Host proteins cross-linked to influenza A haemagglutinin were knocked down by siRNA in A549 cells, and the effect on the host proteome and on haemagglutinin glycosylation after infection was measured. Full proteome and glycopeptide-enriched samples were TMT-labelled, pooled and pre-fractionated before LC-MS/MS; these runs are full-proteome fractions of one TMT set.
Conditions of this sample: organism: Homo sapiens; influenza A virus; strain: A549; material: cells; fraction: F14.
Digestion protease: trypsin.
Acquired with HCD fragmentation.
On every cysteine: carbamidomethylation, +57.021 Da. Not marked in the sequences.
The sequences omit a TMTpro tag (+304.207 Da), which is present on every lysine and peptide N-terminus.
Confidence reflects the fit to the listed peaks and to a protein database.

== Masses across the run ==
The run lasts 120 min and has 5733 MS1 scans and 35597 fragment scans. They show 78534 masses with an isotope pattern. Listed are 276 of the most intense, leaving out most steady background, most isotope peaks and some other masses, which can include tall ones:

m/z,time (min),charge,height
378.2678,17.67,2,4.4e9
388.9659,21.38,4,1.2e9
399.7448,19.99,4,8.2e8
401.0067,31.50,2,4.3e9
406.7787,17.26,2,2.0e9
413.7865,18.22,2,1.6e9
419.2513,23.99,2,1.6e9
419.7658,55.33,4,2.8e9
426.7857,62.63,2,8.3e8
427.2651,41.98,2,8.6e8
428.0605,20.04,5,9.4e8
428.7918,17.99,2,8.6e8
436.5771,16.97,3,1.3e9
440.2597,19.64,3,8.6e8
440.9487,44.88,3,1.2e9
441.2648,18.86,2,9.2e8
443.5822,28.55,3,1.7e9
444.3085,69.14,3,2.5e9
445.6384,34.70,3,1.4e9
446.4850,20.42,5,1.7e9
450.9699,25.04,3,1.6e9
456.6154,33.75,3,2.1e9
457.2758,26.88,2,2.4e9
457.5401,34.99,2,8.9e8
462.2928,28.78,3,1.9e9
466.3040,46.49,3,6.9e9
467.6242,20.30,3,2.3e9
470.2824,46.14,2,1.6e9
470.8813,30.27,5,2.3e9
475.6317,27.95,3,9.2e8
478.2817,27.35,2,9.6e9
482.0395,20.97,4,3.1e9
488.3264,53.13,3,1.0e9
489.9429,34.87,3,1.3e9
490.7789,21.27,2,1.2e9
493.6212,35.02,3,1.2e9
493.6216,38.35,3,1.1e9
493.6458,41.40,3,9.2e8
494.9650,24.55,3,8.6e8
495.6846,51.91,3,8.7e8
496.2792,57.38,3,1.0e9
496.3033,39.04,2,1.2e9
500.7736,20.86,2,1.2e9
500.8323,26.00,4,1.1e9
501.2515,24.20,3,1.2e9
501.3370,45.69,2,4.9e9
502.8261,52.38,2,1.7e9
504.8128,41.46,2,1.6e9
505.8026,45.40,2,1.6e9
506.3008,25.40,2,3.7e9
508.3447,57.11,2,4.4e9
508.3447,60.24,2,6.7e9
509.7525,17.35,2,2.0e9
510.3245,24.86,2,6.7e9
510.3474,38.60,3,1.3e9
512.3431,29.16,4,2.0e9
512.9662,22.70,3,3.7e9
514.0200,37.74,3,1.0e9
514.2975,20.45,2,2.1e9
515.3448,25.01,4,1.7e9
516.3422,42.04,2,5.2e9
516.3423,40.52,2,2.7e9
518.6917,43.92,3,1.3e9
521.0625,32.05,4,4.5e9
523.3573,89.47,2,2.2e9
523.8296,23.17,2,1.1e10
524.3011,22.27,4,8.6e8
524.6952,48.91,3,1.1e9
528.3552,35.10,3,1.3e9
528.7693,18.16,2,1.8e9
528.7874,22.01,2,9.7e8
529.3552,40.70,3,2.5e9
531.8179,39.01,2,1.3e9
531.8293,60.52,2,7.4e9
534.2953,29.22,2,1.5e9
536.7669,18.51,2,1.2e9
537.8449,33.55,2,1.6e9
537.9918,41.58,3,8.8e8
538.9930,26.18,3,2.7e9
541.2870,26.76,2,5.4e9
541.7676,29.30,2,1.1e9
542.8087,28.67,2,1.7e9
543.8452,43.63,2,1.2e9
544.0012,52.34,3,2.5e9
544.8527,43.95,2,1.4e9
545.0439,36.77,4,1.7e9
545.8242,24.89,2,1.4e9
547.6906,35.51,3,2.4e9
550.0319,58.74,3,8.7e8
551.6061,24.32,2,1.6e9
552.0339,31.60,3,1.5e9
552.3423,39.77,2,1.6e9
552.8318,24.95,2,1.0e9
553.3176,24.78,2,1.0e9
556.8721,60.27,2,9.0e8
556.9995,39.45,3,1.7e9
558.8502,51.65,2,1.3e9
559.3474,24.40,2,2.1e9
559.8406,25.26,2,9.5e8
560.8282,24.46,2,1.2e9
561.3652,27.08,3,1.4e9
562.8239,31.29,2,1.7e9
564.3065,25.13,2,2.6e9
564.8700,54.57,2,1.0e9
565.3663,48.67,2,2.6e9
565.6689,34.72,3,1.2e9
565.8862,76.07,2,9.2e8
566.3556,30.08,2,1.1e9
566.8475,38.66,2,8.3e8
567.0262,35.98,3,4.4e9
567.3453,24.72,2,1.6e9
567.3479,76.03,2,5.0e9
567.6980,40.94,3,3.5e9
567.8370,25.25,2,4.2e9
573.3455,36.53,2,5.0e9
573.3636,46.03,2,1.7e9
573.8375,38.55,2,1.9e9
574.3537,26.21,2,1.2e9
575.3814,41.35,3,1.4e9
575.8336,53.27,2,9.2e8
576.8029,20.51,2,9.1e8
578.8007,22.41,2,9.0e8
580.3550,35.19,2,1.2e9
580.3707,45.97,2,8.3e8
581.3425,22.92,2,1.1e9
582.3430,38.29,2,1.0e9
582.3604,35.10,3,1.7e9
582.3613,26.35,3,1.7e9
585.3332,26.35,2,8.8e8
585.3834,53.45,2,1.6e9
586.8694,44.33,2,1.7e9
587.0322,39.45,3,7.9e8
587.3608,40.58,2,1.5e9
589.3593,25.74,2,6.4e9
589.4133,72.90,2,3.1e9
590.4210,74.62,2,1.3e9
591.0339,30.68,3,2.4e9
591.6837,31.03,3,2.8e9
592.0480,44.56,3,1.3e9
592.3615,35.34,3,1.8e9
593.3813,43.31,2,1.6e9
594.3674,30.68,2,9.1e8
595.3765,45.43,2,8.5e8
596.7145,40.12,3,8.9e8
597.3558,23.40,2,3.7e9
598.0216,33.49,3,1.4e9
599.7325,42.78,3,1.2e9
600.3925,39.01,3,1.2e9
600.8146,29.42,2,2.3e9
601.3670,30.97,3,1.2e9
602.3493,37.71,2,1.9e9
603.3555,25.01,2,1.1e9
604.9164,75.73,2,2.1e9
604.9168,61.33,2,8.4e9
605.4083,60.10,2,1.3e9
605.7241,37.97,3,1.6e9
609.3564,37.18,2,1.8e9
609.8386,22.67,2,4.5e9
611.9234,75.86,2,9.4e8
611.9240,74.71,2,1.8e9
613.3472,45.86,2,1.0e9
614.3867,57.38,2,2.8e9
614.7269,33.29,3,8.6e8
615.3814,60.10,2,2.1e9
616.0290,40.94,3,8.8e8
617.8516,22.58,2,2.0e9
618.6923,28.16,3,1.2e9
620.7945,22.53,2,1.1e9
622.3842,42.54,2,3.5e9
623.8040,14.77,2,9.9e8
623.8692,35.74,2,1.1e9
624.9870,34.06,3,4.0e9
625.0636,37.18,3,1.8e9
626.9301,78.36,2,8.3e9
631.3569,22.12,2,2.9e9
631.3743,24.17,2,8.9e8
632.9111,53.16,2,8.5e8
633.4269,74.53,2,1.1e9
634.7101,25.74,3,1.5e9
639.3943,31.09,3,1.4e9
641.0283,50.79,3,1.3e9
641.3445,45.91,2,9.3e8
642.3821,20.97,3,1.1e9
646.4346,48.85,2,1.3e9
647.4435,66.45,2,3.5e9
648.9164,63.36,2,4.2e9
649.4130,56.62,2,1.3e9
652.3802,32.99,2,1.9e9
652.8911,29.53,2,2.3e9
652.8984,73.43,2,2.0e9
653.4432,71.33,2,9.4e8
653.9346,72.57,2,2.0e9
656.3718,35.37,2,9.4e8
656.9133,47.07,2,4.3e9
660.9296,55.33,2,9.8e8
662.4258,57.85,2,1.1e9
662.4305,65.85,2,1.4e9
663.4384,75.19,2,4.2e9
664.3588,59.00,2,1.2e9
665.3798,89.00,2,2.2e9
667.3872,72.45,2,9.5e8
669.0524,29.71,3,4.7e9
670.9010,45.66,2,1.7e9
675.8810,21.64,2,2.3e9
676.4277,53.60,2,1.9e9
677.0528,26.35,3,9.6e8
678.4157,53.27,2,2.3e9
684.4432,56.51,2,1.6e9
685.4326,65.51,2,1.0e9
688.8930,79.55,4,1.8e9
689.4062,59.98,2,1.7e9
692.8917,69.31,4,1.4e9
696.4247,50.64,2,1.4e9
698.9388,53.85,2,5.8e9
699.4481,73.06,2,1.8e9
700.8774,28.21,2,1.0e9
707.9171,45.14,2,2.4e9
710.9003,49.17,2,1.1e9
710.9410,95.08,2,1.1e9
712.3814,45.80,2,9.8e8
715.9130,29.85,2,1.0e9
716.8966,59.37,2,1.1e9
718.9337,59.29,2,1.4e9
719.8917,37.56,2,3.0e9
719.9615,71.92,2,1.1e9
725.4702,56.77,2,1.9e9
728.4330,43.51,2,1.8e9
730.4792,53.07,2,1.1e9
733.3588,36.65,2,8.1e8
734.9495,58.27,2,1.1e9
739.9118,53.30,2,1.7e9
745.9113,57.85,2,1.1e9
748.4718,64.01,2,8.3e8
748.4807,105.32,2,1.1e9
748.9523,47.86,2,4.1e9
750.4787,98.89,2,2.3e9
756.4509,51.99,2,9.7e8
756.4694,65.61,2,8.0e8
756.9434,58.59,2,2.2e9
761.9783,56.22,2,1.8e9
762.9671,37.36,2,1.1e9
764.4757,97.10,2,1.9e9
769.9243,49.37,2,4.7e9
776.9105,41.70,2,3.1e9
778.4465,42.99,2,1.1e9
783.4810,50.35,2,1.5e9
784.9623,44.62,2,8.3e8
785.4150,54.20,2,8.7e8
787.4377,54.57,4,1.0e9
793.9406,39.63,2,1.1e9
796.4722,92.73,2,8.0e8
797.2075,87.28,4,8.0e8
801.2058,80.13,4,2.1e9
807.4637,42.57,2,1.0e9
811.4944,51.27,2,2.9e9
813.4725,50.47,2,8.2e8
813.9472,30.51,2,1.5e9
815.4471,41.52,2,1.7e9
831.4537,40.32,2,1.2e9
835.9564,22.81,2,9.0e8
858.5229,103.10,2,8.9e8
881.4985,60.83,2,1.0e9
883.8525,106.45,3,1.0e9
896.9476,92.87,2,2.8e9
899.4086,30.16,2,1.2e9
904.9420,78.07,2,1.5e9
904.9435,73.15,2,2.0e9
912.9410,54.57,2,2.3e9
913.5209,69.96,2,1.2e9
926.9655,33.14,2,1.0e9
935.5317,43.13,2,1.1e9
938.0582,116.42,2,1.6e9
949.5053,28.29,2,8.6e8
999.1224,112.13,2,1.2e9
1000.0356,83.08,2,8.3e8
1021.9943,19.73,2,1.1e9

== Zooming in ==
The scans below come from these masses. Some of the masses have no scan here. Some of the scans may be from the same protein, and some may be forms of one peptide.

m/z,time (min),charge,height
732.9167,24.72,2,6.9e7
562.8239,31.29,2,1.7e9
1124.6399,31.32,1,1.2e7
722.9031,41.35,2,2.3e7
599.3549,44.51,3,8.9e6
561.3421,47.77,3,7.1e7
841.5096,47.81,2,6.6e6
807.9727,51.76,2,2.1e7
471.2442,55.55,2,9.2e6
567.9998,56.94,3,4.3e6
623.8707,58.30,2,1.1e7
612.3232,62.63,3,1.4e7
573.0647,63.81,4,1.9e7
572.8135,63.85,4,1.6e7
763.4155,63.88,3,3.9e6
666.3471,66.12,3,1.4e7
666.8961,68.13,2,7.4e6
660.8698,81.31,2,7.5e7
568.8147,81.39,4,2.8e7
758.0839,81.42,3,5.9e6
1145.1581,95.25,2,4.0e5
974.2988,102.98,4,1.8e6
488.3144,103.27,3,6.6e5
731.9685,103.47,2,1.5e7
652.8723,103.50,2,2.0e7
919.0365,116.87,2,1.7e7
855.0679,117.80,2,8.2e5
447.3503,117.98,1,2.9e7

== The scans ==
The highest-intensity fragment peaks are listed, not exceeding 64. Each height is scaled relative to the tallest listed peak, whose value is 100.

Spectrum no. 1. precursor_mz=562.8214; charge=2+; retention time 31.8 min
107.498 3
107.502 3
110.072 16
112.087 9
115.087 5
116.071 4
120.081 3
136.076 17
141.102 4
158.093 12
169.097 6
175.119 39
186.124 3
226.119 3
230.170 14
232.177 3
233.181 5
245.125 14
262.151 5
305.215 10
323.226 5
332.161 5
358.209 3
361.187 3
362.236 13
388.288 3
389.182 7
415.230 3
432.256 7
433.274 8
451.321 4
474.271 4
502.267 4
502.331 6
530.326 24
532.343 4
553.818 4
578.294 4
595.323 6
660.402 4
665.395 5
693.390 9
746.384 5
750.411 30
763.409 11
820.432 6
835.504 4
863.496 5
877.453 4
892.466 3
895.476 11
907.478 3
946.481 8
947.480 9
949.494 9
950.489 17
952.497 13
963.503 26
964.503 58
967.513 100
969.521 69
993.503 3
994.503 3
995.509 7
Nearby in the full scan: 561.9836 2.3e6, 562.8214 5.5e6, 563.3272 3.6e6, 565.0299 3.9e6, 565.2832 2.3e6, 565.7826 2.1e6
Suggested sequence: GPAYGLSR 99%
What each peak is: 112.087 [immonium R-NH3], 136.076 [immonium Y], 158.093 [y1-NH3+], 175.119 [y1+], 245.125 [y2-NH3+], 262.151 [y2+], 305.215 [whole tag], 332.161 [internal PAY], 358.209 [y3-NH3+], 362.236 [b1+], 389.182 [internal PAYG], 415.230 [y4-NH3+], 432.256 [y4+], 502.267 [internal PAYGL], 502.331 [a3+], 530.326 [b3+], 553.818 [precursor-H2O++], 578.294 [y5-NH3+], 595.323 [y5+], 665.395 [a4+], 693.390 [b4+], 746.384 [y7-NH3+], 750.411 [b5+], 763.409 [y7+], 835.504 [a6+], 863.496 [b6+]

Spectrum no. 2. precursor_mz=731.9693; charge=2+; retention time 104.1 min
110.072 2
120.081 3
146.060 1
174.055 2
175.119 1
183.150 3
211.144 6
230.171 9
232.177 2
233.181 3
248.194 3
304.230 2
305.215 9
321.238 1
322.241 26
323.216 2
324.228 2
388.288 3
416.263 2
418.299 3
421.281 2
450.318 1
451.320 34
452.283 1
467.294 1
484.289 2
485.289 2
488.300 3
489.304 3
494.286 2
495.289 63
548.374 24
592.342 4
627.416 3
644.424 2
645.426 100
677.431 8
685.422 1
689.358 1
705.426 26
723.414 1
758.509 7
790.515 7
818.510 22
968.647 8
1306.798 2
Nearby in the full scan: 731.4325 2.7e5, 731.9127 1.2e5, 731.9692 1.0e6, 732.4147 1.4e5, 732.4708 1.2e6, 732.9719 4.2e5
Suggested sequence: W[+3.9949]PLLPPK 90%
What each peak is: 183.150 [internal PL-CO], 211.144 [internal PL], 305.215 [whole tag], 324.228 [internal PLL], 421.281 [internal PLLP], 451.320 [y1+], 467.294 [a1+], 495.289 [b1+], 548.374 [y2+], 592.342 [b2+], 627.416 [y3-H2O+], 645.426 [y3+], 677.431 [a3+], 705.426 [b3+], 758.509 [y4+], 790.515 [a4+], 818.510 [b4+], 968.647 [y6+]

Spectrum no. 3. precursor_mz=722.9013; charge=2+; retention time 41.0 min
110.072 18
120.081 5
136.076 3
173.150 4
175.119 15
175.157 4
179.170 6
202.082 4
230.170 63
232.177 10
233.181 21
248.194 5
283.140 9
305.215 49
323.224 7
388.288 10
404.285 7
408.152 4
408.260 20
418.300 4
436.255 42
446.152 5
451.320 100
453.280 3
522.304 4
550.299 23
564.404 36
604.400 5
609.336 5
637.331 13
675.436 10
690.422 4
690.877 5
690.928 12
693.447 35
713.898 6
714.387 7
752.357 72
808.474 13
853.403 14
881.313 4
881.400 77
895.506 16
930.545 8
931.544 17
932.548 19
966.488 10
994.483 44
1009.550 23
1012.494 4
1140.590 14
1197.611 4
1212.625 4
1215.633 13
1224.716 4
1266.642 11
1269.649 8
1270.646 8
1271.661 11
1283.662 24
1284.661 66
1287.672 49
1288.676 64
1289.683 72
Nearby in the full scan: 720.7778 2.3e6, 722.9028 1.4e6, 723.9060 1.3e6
Suggested sequence: MNSDEIK 99%
What each peak is: 202.082 [internal NS], 305.215 [whole tag], 408.260 [a1+], 436.255 [b1+], 446.152 [internal NSDE], 451.320 [y1+], 522.304 [a2+], 550.299 [b2+], 564.404 [y2+], 609.336 [a3+], 637.331 [b3+], 675.436 [y3-H2O+], 693.447 [y3+], 713.898 [precursor-H2O++], 714.387 [precursor-NH3++], 752.357 [b4+], 808.474 [y4+], 853.403 [a5+], 881.400 [b5+], 895.506 [y5+], 966.488 [a6+], 994.483 [b6+], 1009.550 [y6+]

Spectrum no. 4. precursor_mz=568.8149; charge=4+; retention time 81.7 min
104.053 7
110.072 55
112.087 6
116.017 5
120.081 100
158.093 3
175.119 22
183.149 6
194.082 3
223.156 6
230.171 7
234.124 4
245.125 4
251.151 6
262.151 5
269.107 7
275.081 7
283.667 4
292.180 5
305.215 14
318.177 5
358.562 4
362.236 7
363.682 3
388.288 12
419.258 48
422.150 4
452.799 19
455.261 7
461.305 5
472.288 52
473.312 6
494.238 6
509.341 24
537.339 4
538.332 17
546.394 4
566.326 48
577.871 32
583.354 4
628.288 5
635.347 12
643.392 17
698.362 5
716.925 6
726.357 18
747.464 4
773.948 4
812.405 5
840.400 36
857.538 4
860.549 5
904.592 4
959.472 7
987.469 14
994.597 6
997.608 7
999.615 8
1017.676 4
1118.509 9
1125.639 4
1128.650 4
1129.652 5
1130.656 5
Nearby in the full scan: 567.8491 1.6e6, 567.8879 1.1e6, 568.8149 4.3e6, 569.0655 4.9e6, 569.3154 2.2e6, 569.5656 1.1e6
Suggested sequence: GGFCNFMHLKPISR 99%
What each peak is: 104.053 [immonium M], 110.072 [immonium H], 112.087 [immonium R-NH3], 120.081 [immonium F], 158.093 [y1-NH3+], 175.119 [y1+], 223.156 [internal HL-CO], 245.125 [y2-NH3+], 251.151 [internal HL], 262.151 [y2+], 269.107 [internal MH], 275.081 [internal CN], 305.215 [whole tag], 362.236 [b1+], 419.258 [b2+], 422.150 [internal FCN], 452.799 [y5++], 455.261 [y4-NH3+], 472.288 [y4+], 509.341 [y6++], 538.332 [a3+], 546.394 [internal LK], 566.326 [b3+], 577.871 [y7++], 628.288 [b8++], 643.392 [y8++], 698.362 [a4+], 716.925 [y9++], 726.357 [b4+], 773.948 [y10++], 812.405 [a5+], 840.400 [b5+], 904.592 [y5+], 959.472 [a6+], 987.469 [b6+], 1017.676 [y6+], 1118.509 [b7+]

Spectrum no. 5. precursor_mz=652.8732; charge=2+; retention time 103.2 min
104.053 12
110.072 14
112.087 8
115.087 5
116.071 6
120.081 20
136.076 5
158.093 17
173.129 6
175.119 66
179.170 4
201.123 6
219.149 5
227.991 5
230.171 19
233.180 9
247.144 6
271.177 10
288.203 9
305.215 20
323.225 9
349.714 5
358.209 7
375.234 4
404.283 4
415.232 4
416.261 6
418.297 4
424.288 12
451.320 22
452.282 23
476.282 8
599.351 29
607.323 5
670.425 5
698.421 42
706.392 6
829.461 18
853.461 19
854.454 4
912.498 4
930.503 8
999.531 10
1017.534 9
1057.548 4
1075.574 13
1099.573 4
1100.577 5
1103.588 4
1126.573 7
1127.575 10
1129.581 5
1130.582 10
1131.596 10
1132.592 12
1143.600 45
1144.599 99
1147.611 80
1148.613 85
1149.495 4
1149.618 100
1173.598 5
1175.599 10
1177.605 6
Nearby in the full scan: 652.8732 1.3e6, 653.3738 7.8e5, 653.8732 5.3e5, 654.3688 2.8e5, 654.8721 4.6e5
Suggested sequence: FFVMTSLR 99%
What each peak is: 104.053 [immonium M], 112.087 [immonium R-NH3], 120.081 [immonium F], 158.093 [y1-NH3+], 175.119 [y1+], 271.177 [y2-NH3+], 288.203 [y2+], 305.215 [whole tag], 358.209 [y3-NH3+], 375.234 [y3+], 424.288 [a1+], 452.282 [b1+], 476.282 [y4+], 599.351 [b2+], 607.323 [y5+], 670.425 [a3+], 698.421 [b3+], 706.392 [y6+], 829.461 [b4+], 853.461 [y7+], 912.498 [b5-H2O+], 930.503 [b5+], 999.531 [b6-H2O+], 1017.534 [b6+]

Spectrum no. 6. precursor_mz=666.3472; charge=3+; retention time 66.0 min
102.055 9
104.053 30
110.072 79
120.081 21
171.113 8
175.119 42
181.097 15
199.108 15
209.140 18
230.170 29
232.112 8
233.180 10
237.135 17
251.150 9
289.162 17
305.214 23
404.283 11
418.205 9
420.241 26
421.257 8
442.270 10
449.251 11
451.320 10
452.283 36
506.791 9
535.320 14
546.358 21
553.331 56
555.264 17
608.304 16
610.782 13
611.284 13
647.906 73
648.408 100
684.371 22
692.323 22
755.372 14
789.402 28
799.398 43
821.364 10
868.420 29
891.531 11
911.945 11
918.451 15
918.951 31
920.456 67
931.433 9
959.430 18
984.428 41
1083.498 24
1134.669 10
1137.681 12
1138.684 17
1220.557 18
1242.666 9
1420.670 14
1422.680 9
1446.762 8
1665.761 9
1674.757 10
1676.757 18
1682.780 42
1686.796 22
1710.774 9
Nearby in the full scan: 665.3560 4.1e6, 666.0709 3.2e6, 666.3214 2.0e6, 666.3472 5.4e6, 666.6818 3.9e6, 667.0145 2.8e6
Suggested sequence: DMGFTEEEFKR 99%
What each peak is: 102.055 [immonium E], 104.053 [immonium M], 120.081 [immonium F], 175.119 [y1+], 305.214 [whole tag], 420.241 [b1+], 442.270 [y4++], 506.791 [y5++], 608.304 [b3+], 755.372 [b4+], 789.402 [y10++], 1242.666 [y7+], 1446.762 [y9+]

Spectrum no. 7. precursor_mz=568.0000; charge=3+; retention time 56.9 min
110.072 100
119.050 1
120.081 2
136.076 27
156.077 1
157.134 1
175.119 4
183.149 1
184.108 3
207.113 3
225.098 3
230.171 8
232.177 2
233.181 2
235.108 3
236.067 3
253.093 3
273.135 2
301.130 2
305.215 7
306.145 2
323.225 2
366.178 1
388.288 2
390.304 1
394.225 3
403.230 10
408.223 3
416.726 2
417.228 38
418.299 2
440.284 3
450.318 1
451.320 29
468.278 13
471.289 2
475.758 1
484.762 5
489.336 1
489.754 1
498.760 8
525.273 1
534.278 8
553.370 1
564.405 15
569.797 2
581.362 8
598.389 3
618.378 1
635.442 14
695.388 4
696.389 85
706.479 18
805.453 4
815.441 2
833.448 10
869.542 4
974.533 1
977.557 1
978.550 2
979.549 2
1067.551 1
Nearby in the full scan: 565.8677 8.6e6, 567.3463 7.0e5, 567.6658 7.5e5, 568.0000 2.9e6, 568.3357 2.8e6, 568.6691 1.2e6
Suggested sequence: YIDHYAAIK 99%
What each peak is: 110.072 [immonium H], 136.076 [immonium Y], 207.113 [internal YA-CO], 225.098 [internal DH-CO], 235.108 [internal YA], 253.093 [internal DH], 273.135 [internal HY-CO], 301.130 [internal HY], 305.215 [whole tag], 306.145 [internal YAA], 366.178 [internal IDH], 408.223 [b4-H2O++], 417.228 [b4++], 440.284 [a1+], 451.320 [y1+], 468.278 [b1+], 489.754 [b5-H2O++], 498.760 [b5++], 525.273 [b6-H2O++], 534.278 [b6++], 553.370 [a2+], 564.405 [y2+], 569.797 [b7++], 581.362 [b2+], 635.442 [y3+], 696.389 [b3+], 706.479 [y4+], 805.453 [a4+], 815.441 [b4-H2O+], 833.448 [b4+], 869.542 [y5+], 1067.551 [b6+]

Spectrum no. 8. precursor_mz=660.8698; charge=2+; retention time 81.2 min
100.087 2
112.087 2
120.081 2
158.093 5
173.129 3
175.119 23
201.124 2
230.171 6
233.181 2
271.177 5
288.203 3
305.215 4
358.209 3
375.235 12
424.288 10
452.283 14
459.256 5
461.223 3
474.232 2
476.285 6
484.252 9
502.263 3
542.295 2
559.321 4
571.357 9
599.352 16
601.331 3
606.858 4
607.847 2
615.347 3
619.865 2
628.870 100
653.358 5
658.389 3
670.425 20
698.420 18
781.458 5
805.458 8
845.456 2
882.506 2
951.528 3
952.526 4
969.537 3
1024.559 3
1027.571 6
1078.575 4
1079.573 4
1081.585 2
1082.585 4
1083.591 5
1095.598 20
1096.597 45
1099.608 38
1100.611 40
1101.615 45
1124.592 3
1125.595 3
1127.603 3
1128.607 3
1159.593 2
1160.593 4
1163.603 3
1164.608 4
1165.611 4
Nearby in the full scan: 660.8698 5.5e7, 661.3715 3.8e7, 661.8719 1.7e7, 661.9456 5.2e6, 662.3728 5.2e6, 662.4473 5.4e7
Against scan 5, this peptide measures about 15.99 Da heavier. Shared peaks include scan 5's b1+, b2+, b3+, y1+, y2+, y3+ and y4+. Moved by the same mass: that scan's b4+ to 845.456.
Suggested sequence: FFVM[+15.9949]TSLR 99%
What each peak is: 112.087 [immonium R-NH3], 120.081 [immonium F], 158.093 [y1-NH3+], 175.119 [y1+], 271.177 [y2-NH3+], 288.203 [y2+], 305.215 [whole tag], 358.209 [y3-NH3+], 375.235 [y3+], 424.288 [a1+], 452.283 [b1+], 459.256 [y4-NH3+], 476.285 [y4+], 559.321 [y5-CH4SO+], 571.357 [a2+], 599.352 [b2+], 628.870 [precursor-CH4SO++], 658.389 [y6-CH4SO+], 670.425 [a3+], 698.420 [b3+], 781.458 [b4-CH4SO+], 805.458 [y7-CH4SO+], 845.456 [b4+], 882.506 [b5-CH4SO+], 969.537 [b6-CH4SO+], 1128.607 [b7-H2O+]

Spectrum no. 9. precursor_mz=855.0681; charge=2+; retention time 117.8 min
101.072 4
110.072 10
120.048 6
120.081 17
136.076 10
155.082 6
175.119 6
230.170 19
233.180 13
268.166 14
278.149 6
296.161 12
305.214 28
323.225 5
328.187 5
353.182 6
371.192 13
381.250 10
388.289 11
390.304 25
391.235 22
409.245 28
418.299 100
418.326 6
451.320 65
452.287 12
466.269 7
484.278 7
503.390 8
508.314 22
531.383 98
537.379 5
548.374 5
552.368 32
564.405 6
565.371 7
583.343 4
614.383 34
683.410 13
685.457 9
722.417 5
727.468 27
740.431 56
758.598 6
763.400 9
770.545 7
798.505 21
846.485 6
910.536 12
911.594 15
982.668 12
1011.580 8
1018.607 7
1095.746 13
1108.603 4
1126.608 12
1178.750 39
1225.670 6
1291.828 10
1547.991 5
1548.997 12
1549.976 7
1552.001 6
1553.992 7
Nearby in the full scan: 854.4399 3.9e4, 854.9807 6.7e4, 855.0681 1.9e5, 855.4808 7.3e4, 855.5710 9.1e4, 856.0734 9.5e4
Suggested sequence: LLPGILALYK 99%
What each peak is: 136.076 [immonium Y], 155.082 [internal PG], 268.166 [internal LPG], 305.214 [whole tag], 381.250 [internal LPGI], 390.304 [a1+], 418.299 [b1+], 451.320 [y1+], 452.287 [internal PGILA], 503.390 [a2+], 531.383 [b2+], 565.371 [internal PGILAL], 614.383 [y2+], 685.457 [b4+], 727.468 [y3+], 798.505 [y4+], 911.594 [y5+], 982.668 [b7+], 1095.746 [b8+], 1178.750 [y8+], 1291.828 [y9+]

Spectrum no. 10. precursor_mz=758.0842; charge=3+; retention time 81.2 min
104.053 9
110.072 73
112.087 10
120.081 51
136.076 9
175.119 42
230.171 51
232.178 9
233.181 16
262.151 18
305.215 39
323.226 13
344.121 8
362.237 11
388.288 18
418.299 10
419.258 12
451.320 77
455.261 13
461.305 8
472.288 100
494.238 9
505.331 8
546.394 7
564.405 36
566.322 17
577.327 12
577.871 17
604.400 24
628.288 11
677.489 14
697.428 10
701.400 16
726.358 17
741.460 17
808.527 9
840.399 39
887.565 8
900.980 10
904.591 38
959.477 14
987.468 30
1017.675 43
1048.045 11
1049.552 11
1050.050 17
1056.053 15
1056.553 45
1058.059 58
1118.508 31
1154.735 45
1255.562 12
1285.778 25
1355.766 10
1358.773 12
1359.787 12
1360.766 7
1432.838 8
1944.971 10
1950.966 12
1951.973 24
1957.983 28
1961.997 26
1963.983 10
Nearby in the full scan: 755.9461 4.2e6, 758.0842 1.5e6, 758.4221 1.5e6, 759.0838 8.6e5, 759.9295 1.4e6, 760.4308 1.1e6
The same neutral mass as scan 4, in a different charge state and at about the same time. Recurring here: scan 4's b7+, b8++, y1+, y2+, y4+, y5+, y6+ and y7++.
Suggested sequence: GGFCNFMHLKPISR 99%
What each peak is: 104.053 [immonium M], 110.072 [immonium H], 112.087 [immonium R-NH3], 120.081 [immonium F], 175.119 [y1+], 262.151 [y2+], 305.215 [whole tag], 362.237 [b1+], 419.258 [b2+], 455.261 [y4-NH3+], 472.288 [y4+], 546.394 [internal LK], 566.322 [b3+], 577.871 [y7++], 628.288 [b8++], 726.358 [b4+], 840.399 [b5+], 887.565 [y5-NH3+], 900.980 [b10++], 904.591 [y5+], 959.477 [a6+], 987.468 [b6+], 1017.675 [y6+], 1118.508 [b7+], 1154.735 [y7+], 1255.562 [b8+], 1285.778 [y8+], 1432.838 [y9+]

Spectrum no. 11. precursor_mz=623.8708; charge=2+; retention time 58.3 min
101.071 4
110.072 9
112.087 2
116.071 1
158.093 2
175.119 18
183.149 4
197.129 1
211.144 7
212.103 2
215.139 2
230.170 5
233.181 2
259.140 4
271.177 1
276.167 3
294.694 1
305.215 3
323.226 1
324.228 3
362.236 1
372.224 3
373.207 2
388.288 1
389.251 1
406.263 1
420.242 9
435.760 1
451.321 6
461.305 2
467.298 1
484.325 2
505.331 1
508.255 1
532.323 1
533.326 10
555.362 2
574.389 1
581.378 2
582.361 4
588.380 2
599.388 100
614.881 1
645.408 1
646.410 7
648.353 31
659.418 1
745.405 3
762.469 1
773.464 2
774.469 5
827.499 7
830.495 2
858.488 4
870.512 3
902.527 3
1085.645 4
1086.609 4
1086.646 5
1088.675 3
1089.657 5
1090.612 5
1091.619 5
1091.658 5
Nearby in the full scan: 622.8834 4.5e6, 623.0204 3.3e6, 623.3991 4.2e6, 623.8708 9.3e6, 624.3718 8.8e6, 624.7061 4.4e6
Suggested sequence: DIDPIITR 99%
What each peak is: 112.087 [immonium R-NH3], 158.093 [y1-NH3+], 175.119 [y1+], 183.149 [internal PI-CO], 197.129 [internal IT-H2O], 211.144 [internal PI], 215.139 [internal IT], 259.140 [y2-NH3+], 276.167 [y2+], 305.215 [whole tag], 324.228 [internal PII], 372.224 [y3-NH3+], 389.251 [y3+], 420.242 [b1+], 484.325 [y4-H2O+], 505.331 [a2+], 533.326 [b2+], 581.378 [y5-H2O+], 582.361 [y5-NH3+], 599.388 [y5+], 648.353 [b3+], 745.405 [b4+], 827.499 [y7+], 830.495 [a5+], 858.488 [b5+]
Likely also present: DLLQQVPNAHK [z=3] - 451.321 [y1+], 588.380 [y2+], 646.410 [b3+], 659.418 [y3+], 773.464 [y4+], 774.469 [b4+], 870.512 [y5+], 902.527 [b5+]

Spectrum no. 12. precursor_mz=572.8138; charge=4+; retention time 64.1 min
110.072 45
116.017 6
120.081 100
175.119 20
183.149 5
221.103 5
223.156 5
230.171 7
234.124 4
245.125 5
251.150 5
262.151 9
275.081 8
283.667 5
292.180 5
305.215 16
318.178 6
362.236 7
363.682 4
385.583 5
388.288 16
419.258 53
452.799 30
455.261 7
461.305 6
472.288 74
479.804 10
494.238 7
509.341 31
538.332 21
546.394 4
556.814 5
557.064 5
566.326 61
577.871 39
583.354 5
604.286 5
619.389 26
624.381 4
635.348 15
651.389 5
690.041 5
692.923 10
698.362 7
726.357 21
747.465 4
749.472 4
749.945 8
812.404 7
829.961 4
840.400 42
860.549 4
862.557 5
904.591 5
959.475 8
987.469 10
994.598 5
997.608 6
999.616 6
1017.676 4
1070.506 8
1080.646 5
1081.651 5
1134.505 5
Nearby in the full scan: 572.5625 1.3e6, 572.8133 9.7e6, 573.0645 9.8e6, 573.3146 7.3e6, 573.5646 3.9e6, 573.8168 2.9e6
Compared with scan 10, the neutral mass is about 16.00 Da heavier. Shared peaks include scan 10's b5+, b6+, y1+, y2+, y4+, y5+, y6+ and y7++. Moved by the same mass: scan 10's b7+ to 1134.505.
Suggested sequence: GGFCNFM[+15.9949]HLKPISR 99%
What each peak is: 110.072 [immonium H], 120.081 [immonium F], 175.119 [y1+], 223.156 [internal HL-CO], 245.125 [y2-NH3+], 251.150 [internal HL], 262.151 [y2+], 275.081 [internal CN], 305.215 [whole tag], 362.236 [b1+], 385.583 [y7+++], 419.258 [b2+], 452.799 [y5++], 455.261 [y4-NH3+], 472.288 [y4+], 509.341 [y6++], 538.332 [a3+], 546.394 [internal LK], 556.814 [precursor-CH4SO++++], 557.064 [precursor-CH4SO++++ isotope], 566.326 [b3+], 577.871 [y7++], 619.389 [y8-CH4SO++], 651.389 [y8++], 698.362 [a4+], 726.357 [b4+], 812.404 [a5+], 840.400 [b5+], 904.591 [y5+], 959.475 [a6+], 987.469 [b6+], 1017.676 [y6+], 1070.506 [b7-CH4SO+], 1134.505 [b7+]

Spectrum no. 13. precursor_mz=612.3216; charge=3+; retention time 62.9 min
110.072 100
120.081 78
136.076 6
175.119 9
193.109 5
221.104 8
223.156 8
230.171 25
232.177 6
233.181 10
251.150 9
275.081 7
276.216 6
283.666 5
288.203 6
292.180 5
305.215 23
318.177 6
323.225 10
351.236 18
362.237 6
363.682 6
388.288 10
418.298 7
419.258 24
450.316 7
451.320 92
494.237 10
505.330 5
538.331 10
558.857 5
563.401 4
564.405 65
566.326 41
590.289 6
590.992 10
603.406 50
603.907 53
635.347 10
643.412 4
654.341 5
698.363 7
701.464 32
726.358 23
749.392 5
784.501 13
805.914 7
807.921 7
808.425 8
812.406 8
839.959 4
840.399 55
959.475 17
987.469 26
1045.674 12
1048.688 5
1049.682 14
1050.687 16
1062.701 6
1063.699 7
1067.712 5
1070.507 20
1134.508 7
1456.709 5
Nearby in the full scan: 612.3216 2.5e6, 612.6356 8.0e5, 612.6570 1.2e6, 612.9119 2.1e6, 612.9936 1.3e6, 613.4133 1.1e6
Compared with scan 12, the neutral mass is about 453.28 Da lighter. Recurring here: that scan's b1+, b2+, b3+, b4+, b5+, b6+ and b7+. Shifted by that mass, divided by the ion's charge: scan 12's y6+ to 564.405 (y2+ here), y7++ to 351.236 (y3++ here).
Suggested sequence: GGFCNFM[+15.9949]HLK 90%
What each peak is: 110.072 [immonium H], 120.081 [immonium F], 223.156 [internal HL-CO], 251.150 [internal HL], 275.081 [internal CN], 305.215 [whole tag], 351.236 [y3++], 362.237 [b1+], 419.258 [b2+], 451.320 [y1+], 538.331 [a3+], 564.405 [y2+], 566.326 [b3+], 590.992 [precursor-CH4SO+++], 698.363 [a4+], 701.464 [y3+], 726.358 [b4+], 784.501 [y4-CH4SO+], 812.406 [a5+], 840.399 [b5+], 959.475 [a6+], 987.469 [b6+], 1070.507 [b7-CH4SO+], 1134.508 [b7+], 1456.709 [y9-NH3+]

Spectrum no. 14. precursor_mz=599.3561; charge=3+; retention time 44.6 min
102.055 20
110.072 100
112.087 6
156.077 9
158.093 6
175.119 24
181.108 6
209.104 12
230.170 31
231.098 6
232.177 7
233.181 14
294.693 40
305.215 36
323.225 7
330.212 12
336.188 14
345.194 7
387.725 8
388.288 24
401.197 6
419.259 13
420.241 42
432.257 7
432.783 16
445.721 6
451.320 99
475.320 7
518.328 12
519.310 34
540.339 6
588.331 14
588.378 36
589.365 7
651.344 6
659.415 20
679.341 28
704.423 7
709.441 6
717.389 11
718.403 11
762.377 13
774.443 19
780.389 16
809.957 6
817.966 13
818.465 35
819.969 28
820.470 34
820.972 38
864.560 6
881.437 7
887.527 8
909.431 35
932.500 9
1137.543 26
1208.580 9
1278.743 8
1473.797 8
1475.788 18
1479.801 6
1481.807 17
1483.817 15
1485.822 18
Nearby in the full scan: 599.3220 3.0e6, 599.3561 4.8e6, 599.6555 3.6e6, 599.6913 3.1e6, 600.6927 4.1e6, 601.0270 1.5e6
Suggested sequence: NVAEVDKVTGR 90%
What each peak is: 102.055 [immonium E], 112.087 [immonium R-NH3], 158.093 [y1-NH3+], 175.119 [y1+], 305.215 [whole tag], 419.259 [b1+], 432.257 [y4+], 432.783 [y5++], 518.328 [b2+], 589.365 [b3+], 718.403 [b4+], 774.443 [b9-NH3++], 864.560 [y5+], 932.500 [b6+], 1278.743 [y9+]

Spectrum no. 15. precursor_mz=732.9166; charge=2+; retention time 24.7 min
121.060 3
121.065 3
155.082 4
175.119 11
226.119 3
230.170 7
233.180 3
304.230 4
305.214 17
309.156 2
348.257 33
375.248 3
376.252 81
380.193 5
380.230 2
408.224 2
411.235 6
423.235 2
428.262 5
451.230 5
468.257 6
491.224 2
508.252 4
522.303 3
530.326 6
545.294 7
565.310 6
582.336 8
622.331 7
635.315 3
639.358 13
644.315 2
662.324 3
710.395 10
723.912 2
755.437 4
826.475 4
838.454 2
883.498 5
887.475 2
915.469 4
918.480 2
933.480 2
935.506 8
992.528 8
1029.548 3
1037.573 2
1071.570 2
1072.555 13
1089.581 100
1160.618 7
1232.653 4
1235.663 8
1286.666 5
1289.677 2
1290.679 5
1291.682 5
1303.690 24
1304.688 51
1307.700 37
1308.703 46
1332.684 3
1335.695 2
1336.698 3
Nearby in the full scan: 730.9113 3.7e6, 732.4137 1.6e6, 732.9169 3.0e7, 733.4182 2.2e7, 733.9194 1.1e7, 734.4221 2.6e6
Suggested sequence: APGPQAGPGPGVR 99%
What each peak is: 155.082 [internal PG], 175.119 [y1+], 226.119 [internal PQ], 305.214 [whole tag], 309.156 [internal GPGP], 348.257 [a1+], 376.252 [b1+], 380.193 [internal PGPQ], 408.224 [internal PGPGV], 411.235 [y4-NH3+], 428.262 [y4+], 451.230 [internal PGPQA], 468.257 [y10++], 508.252 [internal PGPQAG], 530.326 [b3+], 545.294 [y12++], 565.310 [y6-NH3+], 582.336 [y6+], 622.331 [y7-NH3+], 639.358 [y7+], 710.395 [y8+], 723.912 [precursor-H2O++], 755.437 [b5+], 826.475 [b6+], 838.454 [y9+], 883.498 [b7+], 918.480 [y10-NH3+], 935.506 [y10+], 992.528 [y11+], 1037.573 [b9+], 1072.555 [y12-NH3+], 1089.581 [y12+]

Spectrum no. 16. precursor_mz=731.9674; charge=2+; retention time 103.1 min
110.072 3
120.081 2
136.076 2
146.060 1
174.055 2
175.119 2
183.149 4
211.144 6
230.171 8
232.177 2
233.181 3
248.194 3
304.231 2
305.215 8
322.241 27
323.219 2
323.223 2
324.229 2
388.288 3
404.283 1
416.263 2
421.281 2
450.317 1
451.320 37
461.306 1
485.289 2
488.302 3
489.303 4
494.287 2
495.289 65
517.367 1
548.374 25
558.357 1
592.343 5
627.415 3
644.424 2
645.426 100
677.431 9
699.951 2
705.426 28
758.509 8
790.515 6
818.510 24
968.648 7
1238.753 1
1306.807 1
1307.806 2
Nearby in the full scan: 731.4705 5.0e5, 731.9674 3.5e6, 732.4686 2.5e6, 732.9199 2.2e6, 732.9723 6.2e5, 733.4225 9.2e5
Same precursor as scan 2. Shared peaks include that scan's b2+, b3+, b4+, y1+, y2+, y3+, y4+ and y6+.
Suggested sequence: W[+3.9949]PLLPPK 90%
What each peak is: 183.149 [internal PL-CO], 211.144 [internal PL], 305.215 [whole tag], 324.229 [internal PLL], 421.281 [internal PLLP], 451.320 [y1+], 495.289 [b1+], 548.374 [y2+], 592.343 [b2+], 627.415 [y3-H2O+], 645.426 [y3+], 677.431 [a3+], 705.426 [b3+], 758.509 [y4+], 790.515 [a4+], 818.510 [b4+], 968.648 [y6+]

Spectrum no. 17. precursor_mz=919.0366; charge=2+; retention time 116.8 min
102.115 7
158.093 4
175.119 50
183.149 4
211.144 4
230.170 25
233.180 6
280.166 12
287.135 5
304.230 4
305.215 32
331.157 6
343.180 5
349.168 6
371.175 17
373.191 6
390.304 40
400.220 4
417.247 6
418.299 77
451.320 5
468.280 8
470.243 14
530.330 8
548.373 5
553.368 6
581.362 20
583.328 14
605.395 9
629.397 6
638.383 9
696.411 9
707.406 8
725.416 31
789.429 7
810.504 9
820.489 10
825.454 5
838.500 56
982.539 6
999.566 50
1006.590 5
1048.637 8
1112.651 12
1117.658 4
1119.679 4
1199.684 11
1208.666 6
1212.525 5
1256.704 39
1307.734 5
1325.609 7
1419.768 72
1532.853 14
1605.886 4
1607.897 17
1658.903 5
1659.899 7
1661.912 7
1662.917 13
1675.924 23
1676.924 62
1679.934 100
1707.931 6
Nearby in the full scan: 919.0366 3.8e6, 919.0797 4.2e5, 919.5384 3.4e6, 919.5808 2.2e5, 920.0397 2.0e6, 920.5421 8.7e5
Suggested sequence: LYGSLPLCVLLER 99%
What each peak is: 158.093 [y1-NH3+], 175.119 [y1+], 183.149 [internal LP-CO], 211.144 [internal LP], 287.135 [y2-NH3+], 305.215 [whole tag], 371.175 [internal PLC], 373.191 [internal LCV], 390.304 [a1+], 400.220 [y3-NH3+], 417.247 [y3+], 418.299 [b1+], 470.243 [internal PLCV], 530.330 [y4+], 553.368 [a2+], 581.362 [b2+], 583.328 [internal PLCVL], 629.397 [y5+], 638.383 [b3+], 696.411 [internal PLCVLL], 707.406 [b4-H2O+], 725.416 [b4+], 789.429 [y6+], 810.504 [a5+], 820.489 [b5-H2O+], 838.500 [b5+], 982.539 [y8-NH3+], 999.566 [y8+], 1048.637 [b7+], 1112.651 [y9+], 1199.684 [y10+], 1208.666 [b8+], 1256.704 [y11+], 1307.734 [b9+], 1419.768 [y12+]

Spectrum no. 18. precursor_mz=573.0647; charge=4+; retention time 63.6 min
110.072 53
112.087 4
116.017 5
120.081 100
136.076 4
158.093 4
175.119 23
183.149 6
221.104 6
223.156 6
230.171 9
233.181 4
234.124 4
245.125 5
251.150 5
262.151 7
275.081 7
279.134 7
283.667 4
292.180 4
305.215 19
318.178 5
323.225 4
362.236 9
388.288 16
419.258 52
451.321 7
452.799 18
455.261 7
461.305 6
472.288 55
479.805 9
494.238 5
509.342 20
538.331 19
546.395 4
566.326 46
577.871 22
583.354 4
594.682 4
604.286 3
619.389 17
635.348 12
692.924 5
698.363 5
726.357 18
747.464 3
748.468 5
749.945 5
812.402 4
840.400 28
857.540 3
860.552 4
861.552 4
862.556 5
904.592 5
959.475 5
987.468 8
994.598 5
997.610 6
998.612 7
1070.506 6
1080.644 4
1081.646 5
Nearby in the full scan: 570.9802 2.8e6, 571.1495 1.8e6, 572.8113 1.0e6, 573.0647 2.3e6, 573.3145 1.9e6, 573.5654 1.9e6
Suggested sequence: GGFCNFM[+15.9949]HLKPISR as its M+1 isotope 99%
What each peak is: 110.072 [immonium H], 112.087 [immonium R-NH3], 120.081 [immonium F], 158.093 [y1-NH3+], 175.119 [y1+], 223.156 [internal HL-CO], 245.125 [y2-NH3+], 251.150 [internal HL], 262.151 [y2+], 275.081 [internal CN], 305.215 [whole tag], 362.236 [b1+], 419.258 [b2+], 452.799 [y5++], 455.261 [y4-NH3+], 472.288 [y4+], 509.342 [y6++], 538.331 [a3+], 546.395 [internal LK], 566.326 [b3+], 577.871 [y7++], 698.363 [a4+], 726.357 [b4+], 812.402 [a5+], 840.400 [b5+], 904.592 [y5+], 959.475 [a6+], 987.468 [b6+], 1070.506 [b7-CH4SO+]

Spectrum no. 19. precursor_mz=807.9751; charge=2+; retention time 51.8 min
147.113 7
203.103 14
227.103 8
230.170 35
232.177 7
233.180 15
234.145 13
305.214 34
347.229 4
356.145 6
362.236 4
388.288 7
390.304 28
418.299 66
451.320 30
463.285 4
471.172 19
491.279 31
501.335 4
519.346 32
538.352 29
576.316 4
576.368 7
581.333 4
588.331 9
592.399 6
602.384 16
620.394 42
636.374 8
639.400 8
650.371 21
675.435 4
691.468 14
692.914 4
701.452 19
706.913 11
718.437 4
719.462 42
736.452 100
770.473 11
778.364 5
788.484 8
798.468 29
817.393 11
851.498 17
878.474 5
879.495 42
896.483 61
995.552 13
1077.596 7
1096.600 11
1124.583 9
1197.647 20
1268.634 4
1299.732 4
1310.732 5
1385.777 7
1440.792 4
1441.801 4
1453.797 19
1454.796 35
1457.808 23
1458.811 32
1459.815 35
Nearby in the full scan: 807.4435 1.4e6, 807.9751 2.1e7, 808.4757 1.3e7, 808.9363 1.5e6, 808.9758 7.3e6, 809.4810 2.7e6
Suggested sequence: LTTVCPTSK 99%
What each peak is: 203.103 [internal TT], 305.214 [whole tag], 390.304 [a1+], 418.299 [b1+], 451.320 [y1+], 501.335 [b2-H2O+], 519.346 [b2+], 538.352 [y2+], 592.399 [a3+], 602.384 [b3-H2O+], 620.394 [b3+], 639.400 [y3+], 691.468 [a4+], 701.452 [b4-H2O+], 718.437 [y4-H2O+], 719.462 [b4+], 736.452 [y4+], 851.498 [a5+], 878.474 [y5-H2O+], 879.495 [b5+], 896.483 [y5+], 995.552 [y6+], 1077.596 [b7+], 1096.600 [y7+], 1197.647 [y8+]

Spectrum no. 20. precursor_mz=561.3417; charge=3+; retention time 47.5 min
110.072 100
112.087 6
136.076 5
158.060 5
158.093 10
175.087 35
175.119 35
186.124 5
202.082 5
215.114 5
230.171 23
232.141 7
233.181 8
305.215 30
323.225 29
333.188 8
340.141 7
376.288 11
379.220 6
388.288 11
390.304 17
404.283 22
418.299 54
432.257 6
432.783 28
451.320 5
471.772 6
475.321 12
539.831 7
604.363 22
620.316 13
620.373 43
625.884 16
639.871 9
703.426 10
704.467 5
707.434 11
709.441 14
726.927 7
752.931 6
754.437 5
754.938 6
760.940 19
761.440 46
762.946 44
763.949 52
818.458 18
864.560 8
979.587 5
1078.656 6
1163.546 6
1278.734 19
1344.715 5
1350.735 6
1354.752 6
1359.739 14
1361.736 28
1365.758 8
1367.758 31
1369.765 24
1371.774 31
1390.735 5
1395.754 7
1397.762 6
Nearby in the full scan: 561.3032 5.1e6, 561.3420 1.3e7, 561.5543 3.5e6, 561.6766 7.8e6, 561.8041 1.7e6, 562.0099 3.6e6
Compared with scan 14, this peptide measures about 114.04 Da lighter. Shared peaks include that scan's y1+, y4+, y5+, y5++ and y9+. Moved by the same mass: that scan's b2+ to 404.283 (b1+ here), b3+ to 475.321 (b2+ here), b4+ to 604.363 (b3+ here), b6+ to 818.458 (b5+ here).
Suggested sequence: VAEVDKVTGR 99%
What each peak is: 112.087 [immonium R-NH3], 158.093 [y1-NH3+], 175.119 [y1+], 215.114 [y2-NH3+], 232.141 [y2+], 305.215 [whole tag], 333.188 [y3+], 376.288 [a1+], 404.283 [b1+], 432.257 [y4+], 432.783 [y5++], 475.321 [b2+], 539.831 [y7++], 604.363 [b3+], 625.884 [b6++], 639.871 [y9++], 703.426 [b4+], 818.458 [b5+], 864.560 [y5+], 979.587 [y6+], 1078.656 [y7+], 1278.734 [y9+]

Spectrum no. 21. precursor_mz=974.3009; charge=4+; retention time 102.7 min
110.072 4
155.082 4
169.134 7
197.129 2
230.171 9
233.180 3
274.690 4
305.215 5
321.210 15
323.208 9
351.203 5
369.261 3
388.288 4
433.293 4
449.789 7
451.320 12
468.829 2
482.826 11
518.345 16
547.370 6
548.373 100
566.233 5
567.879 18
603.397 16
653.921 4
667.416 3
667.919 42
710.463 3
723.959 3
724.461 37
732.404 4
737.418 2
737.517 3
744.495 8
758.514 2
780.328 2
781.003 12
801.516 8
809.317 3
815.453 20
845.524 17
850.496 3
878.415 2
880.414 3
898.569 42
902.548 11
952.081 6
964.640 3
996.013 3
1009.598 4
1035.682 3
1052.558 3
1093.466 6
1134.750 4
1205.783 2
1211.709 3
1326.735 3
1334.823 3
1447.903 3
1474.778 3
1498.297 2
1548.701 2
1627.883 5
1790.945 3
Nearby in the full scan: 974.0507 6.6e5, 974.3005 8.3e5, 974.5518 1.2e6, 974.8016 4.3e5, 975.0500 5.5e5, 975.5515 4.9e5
Suggested sequence: KQVAVAELLENVGQVNEHDGGAQPGPVPK as its M+1 isotope 99%
What each peak is: 110.072 [immonium H], 155.082 [internal PG], 169.134 [internal PV-CO], 197.129 [internal PV], 274.690 [y2++], 305.215 [whole tag], 351.203 [internal PGPV], 369.261 [b1++], 433.293 [b2++], 449.789 [y6++], 451.320 [y1+], 482.826 [b3++], 518.345 [b4++], 548.373 [y2+], 567.879 [b5++], 603.397 [b6++], 667.919 [b7++], 724.461 [b8++], 732.404 [y12++], 737.517 [b1+], 744.495 [y4+], 781.003 [b9++], 801.516 [y5+], 845.524 [b10++], 898.569 [y6+], 902.548 [b11++], 952.081 [b12++], 964.640 [b3+], 996.013 [y17++], 1009.598 [y7-NH3+], 1035.682 [b4+], 1134.750 [b5+], 1205.783 [b6+], 1211.709 [y10+], 1326.735 [y11+], 1334.823 [b7+], 1447.903 [b8+], 1498.297 [b23++]

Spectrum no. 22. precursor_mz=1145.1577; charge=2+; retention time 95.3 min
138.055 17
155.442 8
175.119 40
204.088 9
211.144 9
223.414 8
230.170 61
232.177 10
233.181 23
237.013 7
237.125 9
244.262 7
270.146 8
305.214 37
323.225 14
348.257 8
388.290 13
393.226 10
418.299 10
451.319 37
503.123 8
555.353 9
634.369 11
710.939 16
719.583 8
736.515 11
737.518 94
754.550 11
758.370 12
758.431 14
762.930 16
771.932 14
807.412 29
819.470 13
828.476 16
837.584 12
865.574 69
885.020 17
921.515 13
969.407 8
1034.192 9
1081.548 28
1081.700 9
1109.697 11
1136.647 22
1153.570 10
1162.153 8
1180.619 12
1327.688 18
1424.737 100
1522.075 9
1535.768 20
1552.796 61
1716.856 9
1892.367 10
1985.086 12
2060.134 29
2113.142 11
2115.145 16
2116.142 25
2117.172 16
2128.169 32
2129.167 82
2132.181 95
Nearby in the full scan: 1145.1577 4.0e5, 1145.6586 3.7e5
Suggested sequence: KQPFVCSSLLQFAR 99%
What each peak is: 175.119 [y1+], 305.214 [whole tag], 393.226 [y3+], 634.369 [y5+], 737.518 [b1+], 762.930 [b8-H2O++], 771.932 [b8++], 819.470 [b9-H2O++], 828.476 [b9++], 837.584 [a2+], 865.574 [b2+], 885.020 [b10++], 921.515 [y8+], 1081.548 [y9+], 1081.700 [a4+], 1109.697 [b4+], 1136.647 [precursor-NH3++], 1180.619 [y10+], 1327.688 [y11+], 1424.737 [y12+], 1535.768 [y13-NH3+], 1552.796 [y13+]

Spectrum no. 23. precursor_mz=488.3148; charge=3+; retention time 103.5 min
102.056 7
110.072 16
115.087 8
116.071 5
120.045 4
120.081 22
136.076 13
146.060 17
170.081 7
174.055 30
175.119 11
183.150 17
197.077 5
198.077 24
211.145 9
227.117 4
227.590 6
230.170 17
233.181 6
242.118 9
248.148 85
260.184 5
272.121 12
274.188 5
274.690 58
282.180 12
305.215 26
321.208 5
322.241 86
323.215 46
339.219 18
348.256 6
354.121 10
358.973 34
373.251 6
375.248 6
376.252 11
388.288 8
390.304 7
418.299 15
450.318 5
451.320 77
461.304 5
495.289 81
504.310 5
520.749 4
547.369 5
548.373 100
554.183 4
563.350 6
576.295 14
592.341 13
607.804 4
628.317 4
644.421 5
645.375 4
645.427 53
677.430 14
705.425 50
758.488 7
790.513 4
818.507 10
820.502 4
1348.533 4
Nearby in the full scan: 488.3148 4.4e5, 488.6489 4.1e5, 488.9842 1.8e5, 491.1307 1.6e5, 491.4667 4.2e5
Same neutral mass as scan 2, at another charge. Shared peaks include scan 2's b1+, b2+, b3+, b4+, y1+, y2+ and y3+.
Suggested sequence: W[+3.9949]PLLPPK 90%
What each peak is: 183.150 [internal PL-CO], 211.145 [internal PL], 274.690 [y2++], 305.215 [whole tag], 323.215 [y3++], 451.320 [y1+], 495.289 [b1+], 548.373 [y2+], 592.341 [b2+], 645.427 [y3+], 677.430 [a3+], 705.425 [b3+], 790.513 [a4+], 818.507 [b4+]

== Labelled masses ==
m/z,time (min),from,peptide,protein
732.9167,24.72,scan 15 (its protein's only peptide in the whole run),APGPQAGPGPGVR,WFS1 (rests on one peptide)
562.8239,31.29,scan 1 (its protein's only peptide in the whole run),GPAYGLSR,TAGLN2 (rests on one peptide)
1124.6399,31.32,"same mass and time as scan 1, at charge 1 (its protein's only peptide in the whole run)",GPAYGLSR,TAGLN2 (rests on one peptide)
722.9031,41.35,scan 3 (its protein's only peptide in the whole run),MNSDEIK,LSG1 (rests on one peptide)
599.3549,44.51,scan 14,NVAEVDKVTGR,RPS21
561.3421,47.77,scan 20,VAEVDKVTGR,RPS21
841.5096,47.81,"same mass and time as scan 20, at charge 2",VAEVDKVTGR,RPS21
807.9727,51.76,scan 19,LTTVCPTSK,SRC
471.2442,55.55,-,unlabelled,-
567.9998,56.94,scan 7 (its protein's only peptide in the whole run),YIDHYAAIK,FBXO3 (rests on one peptide)
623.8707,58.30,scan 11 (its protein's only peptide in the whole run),DIDPIITR,INTS2 (rests on one peptide)
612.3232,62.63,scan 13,GGFCNFM[+15.9949]HLK,U2AF1
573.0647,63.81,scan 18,GGFCNFM[+15.9949]HLKPISR as its M+1 isotope,U2AF1
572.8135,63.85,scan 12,GGFCNFM[+15.9949]HLKPISR,U2AF1
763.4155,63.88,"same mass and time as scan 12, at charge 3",GGFCNFM[+15.9949]HLKPISR,U2AF1
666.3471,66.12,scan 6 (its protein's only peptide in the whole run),DMGFTEEEFKR,ADA (rests on one peptide)
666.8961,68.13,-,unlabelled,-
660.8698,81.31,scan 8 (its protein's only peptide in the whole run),FFVM[+15.9949]TSLR,SLC25A1 (rests on one peptide)
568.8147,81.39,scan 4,GGFCNFMHLKPISR,U2AF1
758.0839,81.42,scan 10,GGFCNFMHLKPISR,U2AF1
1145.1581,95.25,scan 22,KQPFVCSSLLQFAR,SUPV3L1
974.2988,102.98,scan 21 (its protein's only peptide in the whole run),KQVAVAELLENVGQVNEHDGGAQPGPVPK as its M+1 isotope,WFS1 (rests on one peptide)
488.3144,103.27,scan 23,W[+3.9949]PLLPPK,SUPV3L1
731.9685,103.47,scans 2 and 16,W[+3.9949]PLLPPK,SUPV3L1
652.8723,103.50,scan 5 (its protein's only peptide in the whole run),FFVMTSLR,SLC25A1 (rests on one peptide)
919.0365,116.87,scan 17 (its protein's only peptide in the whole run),LYGSLPLCVLLER,RCE1 (rests on one peptide)
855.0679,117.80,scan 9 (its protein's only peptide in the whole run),LLPGILALYK,MROH1 (rests on one peptide)
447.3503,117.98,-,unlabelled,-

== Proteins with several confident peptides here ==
- Scans 2, 16, 22 and 23: 2 peptides of ATP-dependent RNA helicase SUPV3L1, mitochondrial (SUPV3L1, Q8IYB8). These scans cover residues 582-595 and 614-620 of its 786 residues.
- Scans 4, 10, 12, 13 and 18: 2 peptides of Splicing factor U2AF 35 kDa subunit (U2AF1, Q01081). These scans cover residues 166-179 of its 240 residues.
- Scans 14 and 20: 2 peptides of Small ribosomal subunit protein eS21 (RPS21, P63220). These scans cover residues 35-45 of its 83 residues.
- Scans 15 and 21: 2 peptides of Wolframin (WFS1, O76024). These scans cover residues 43-55 and 193-221 of its 890 residues.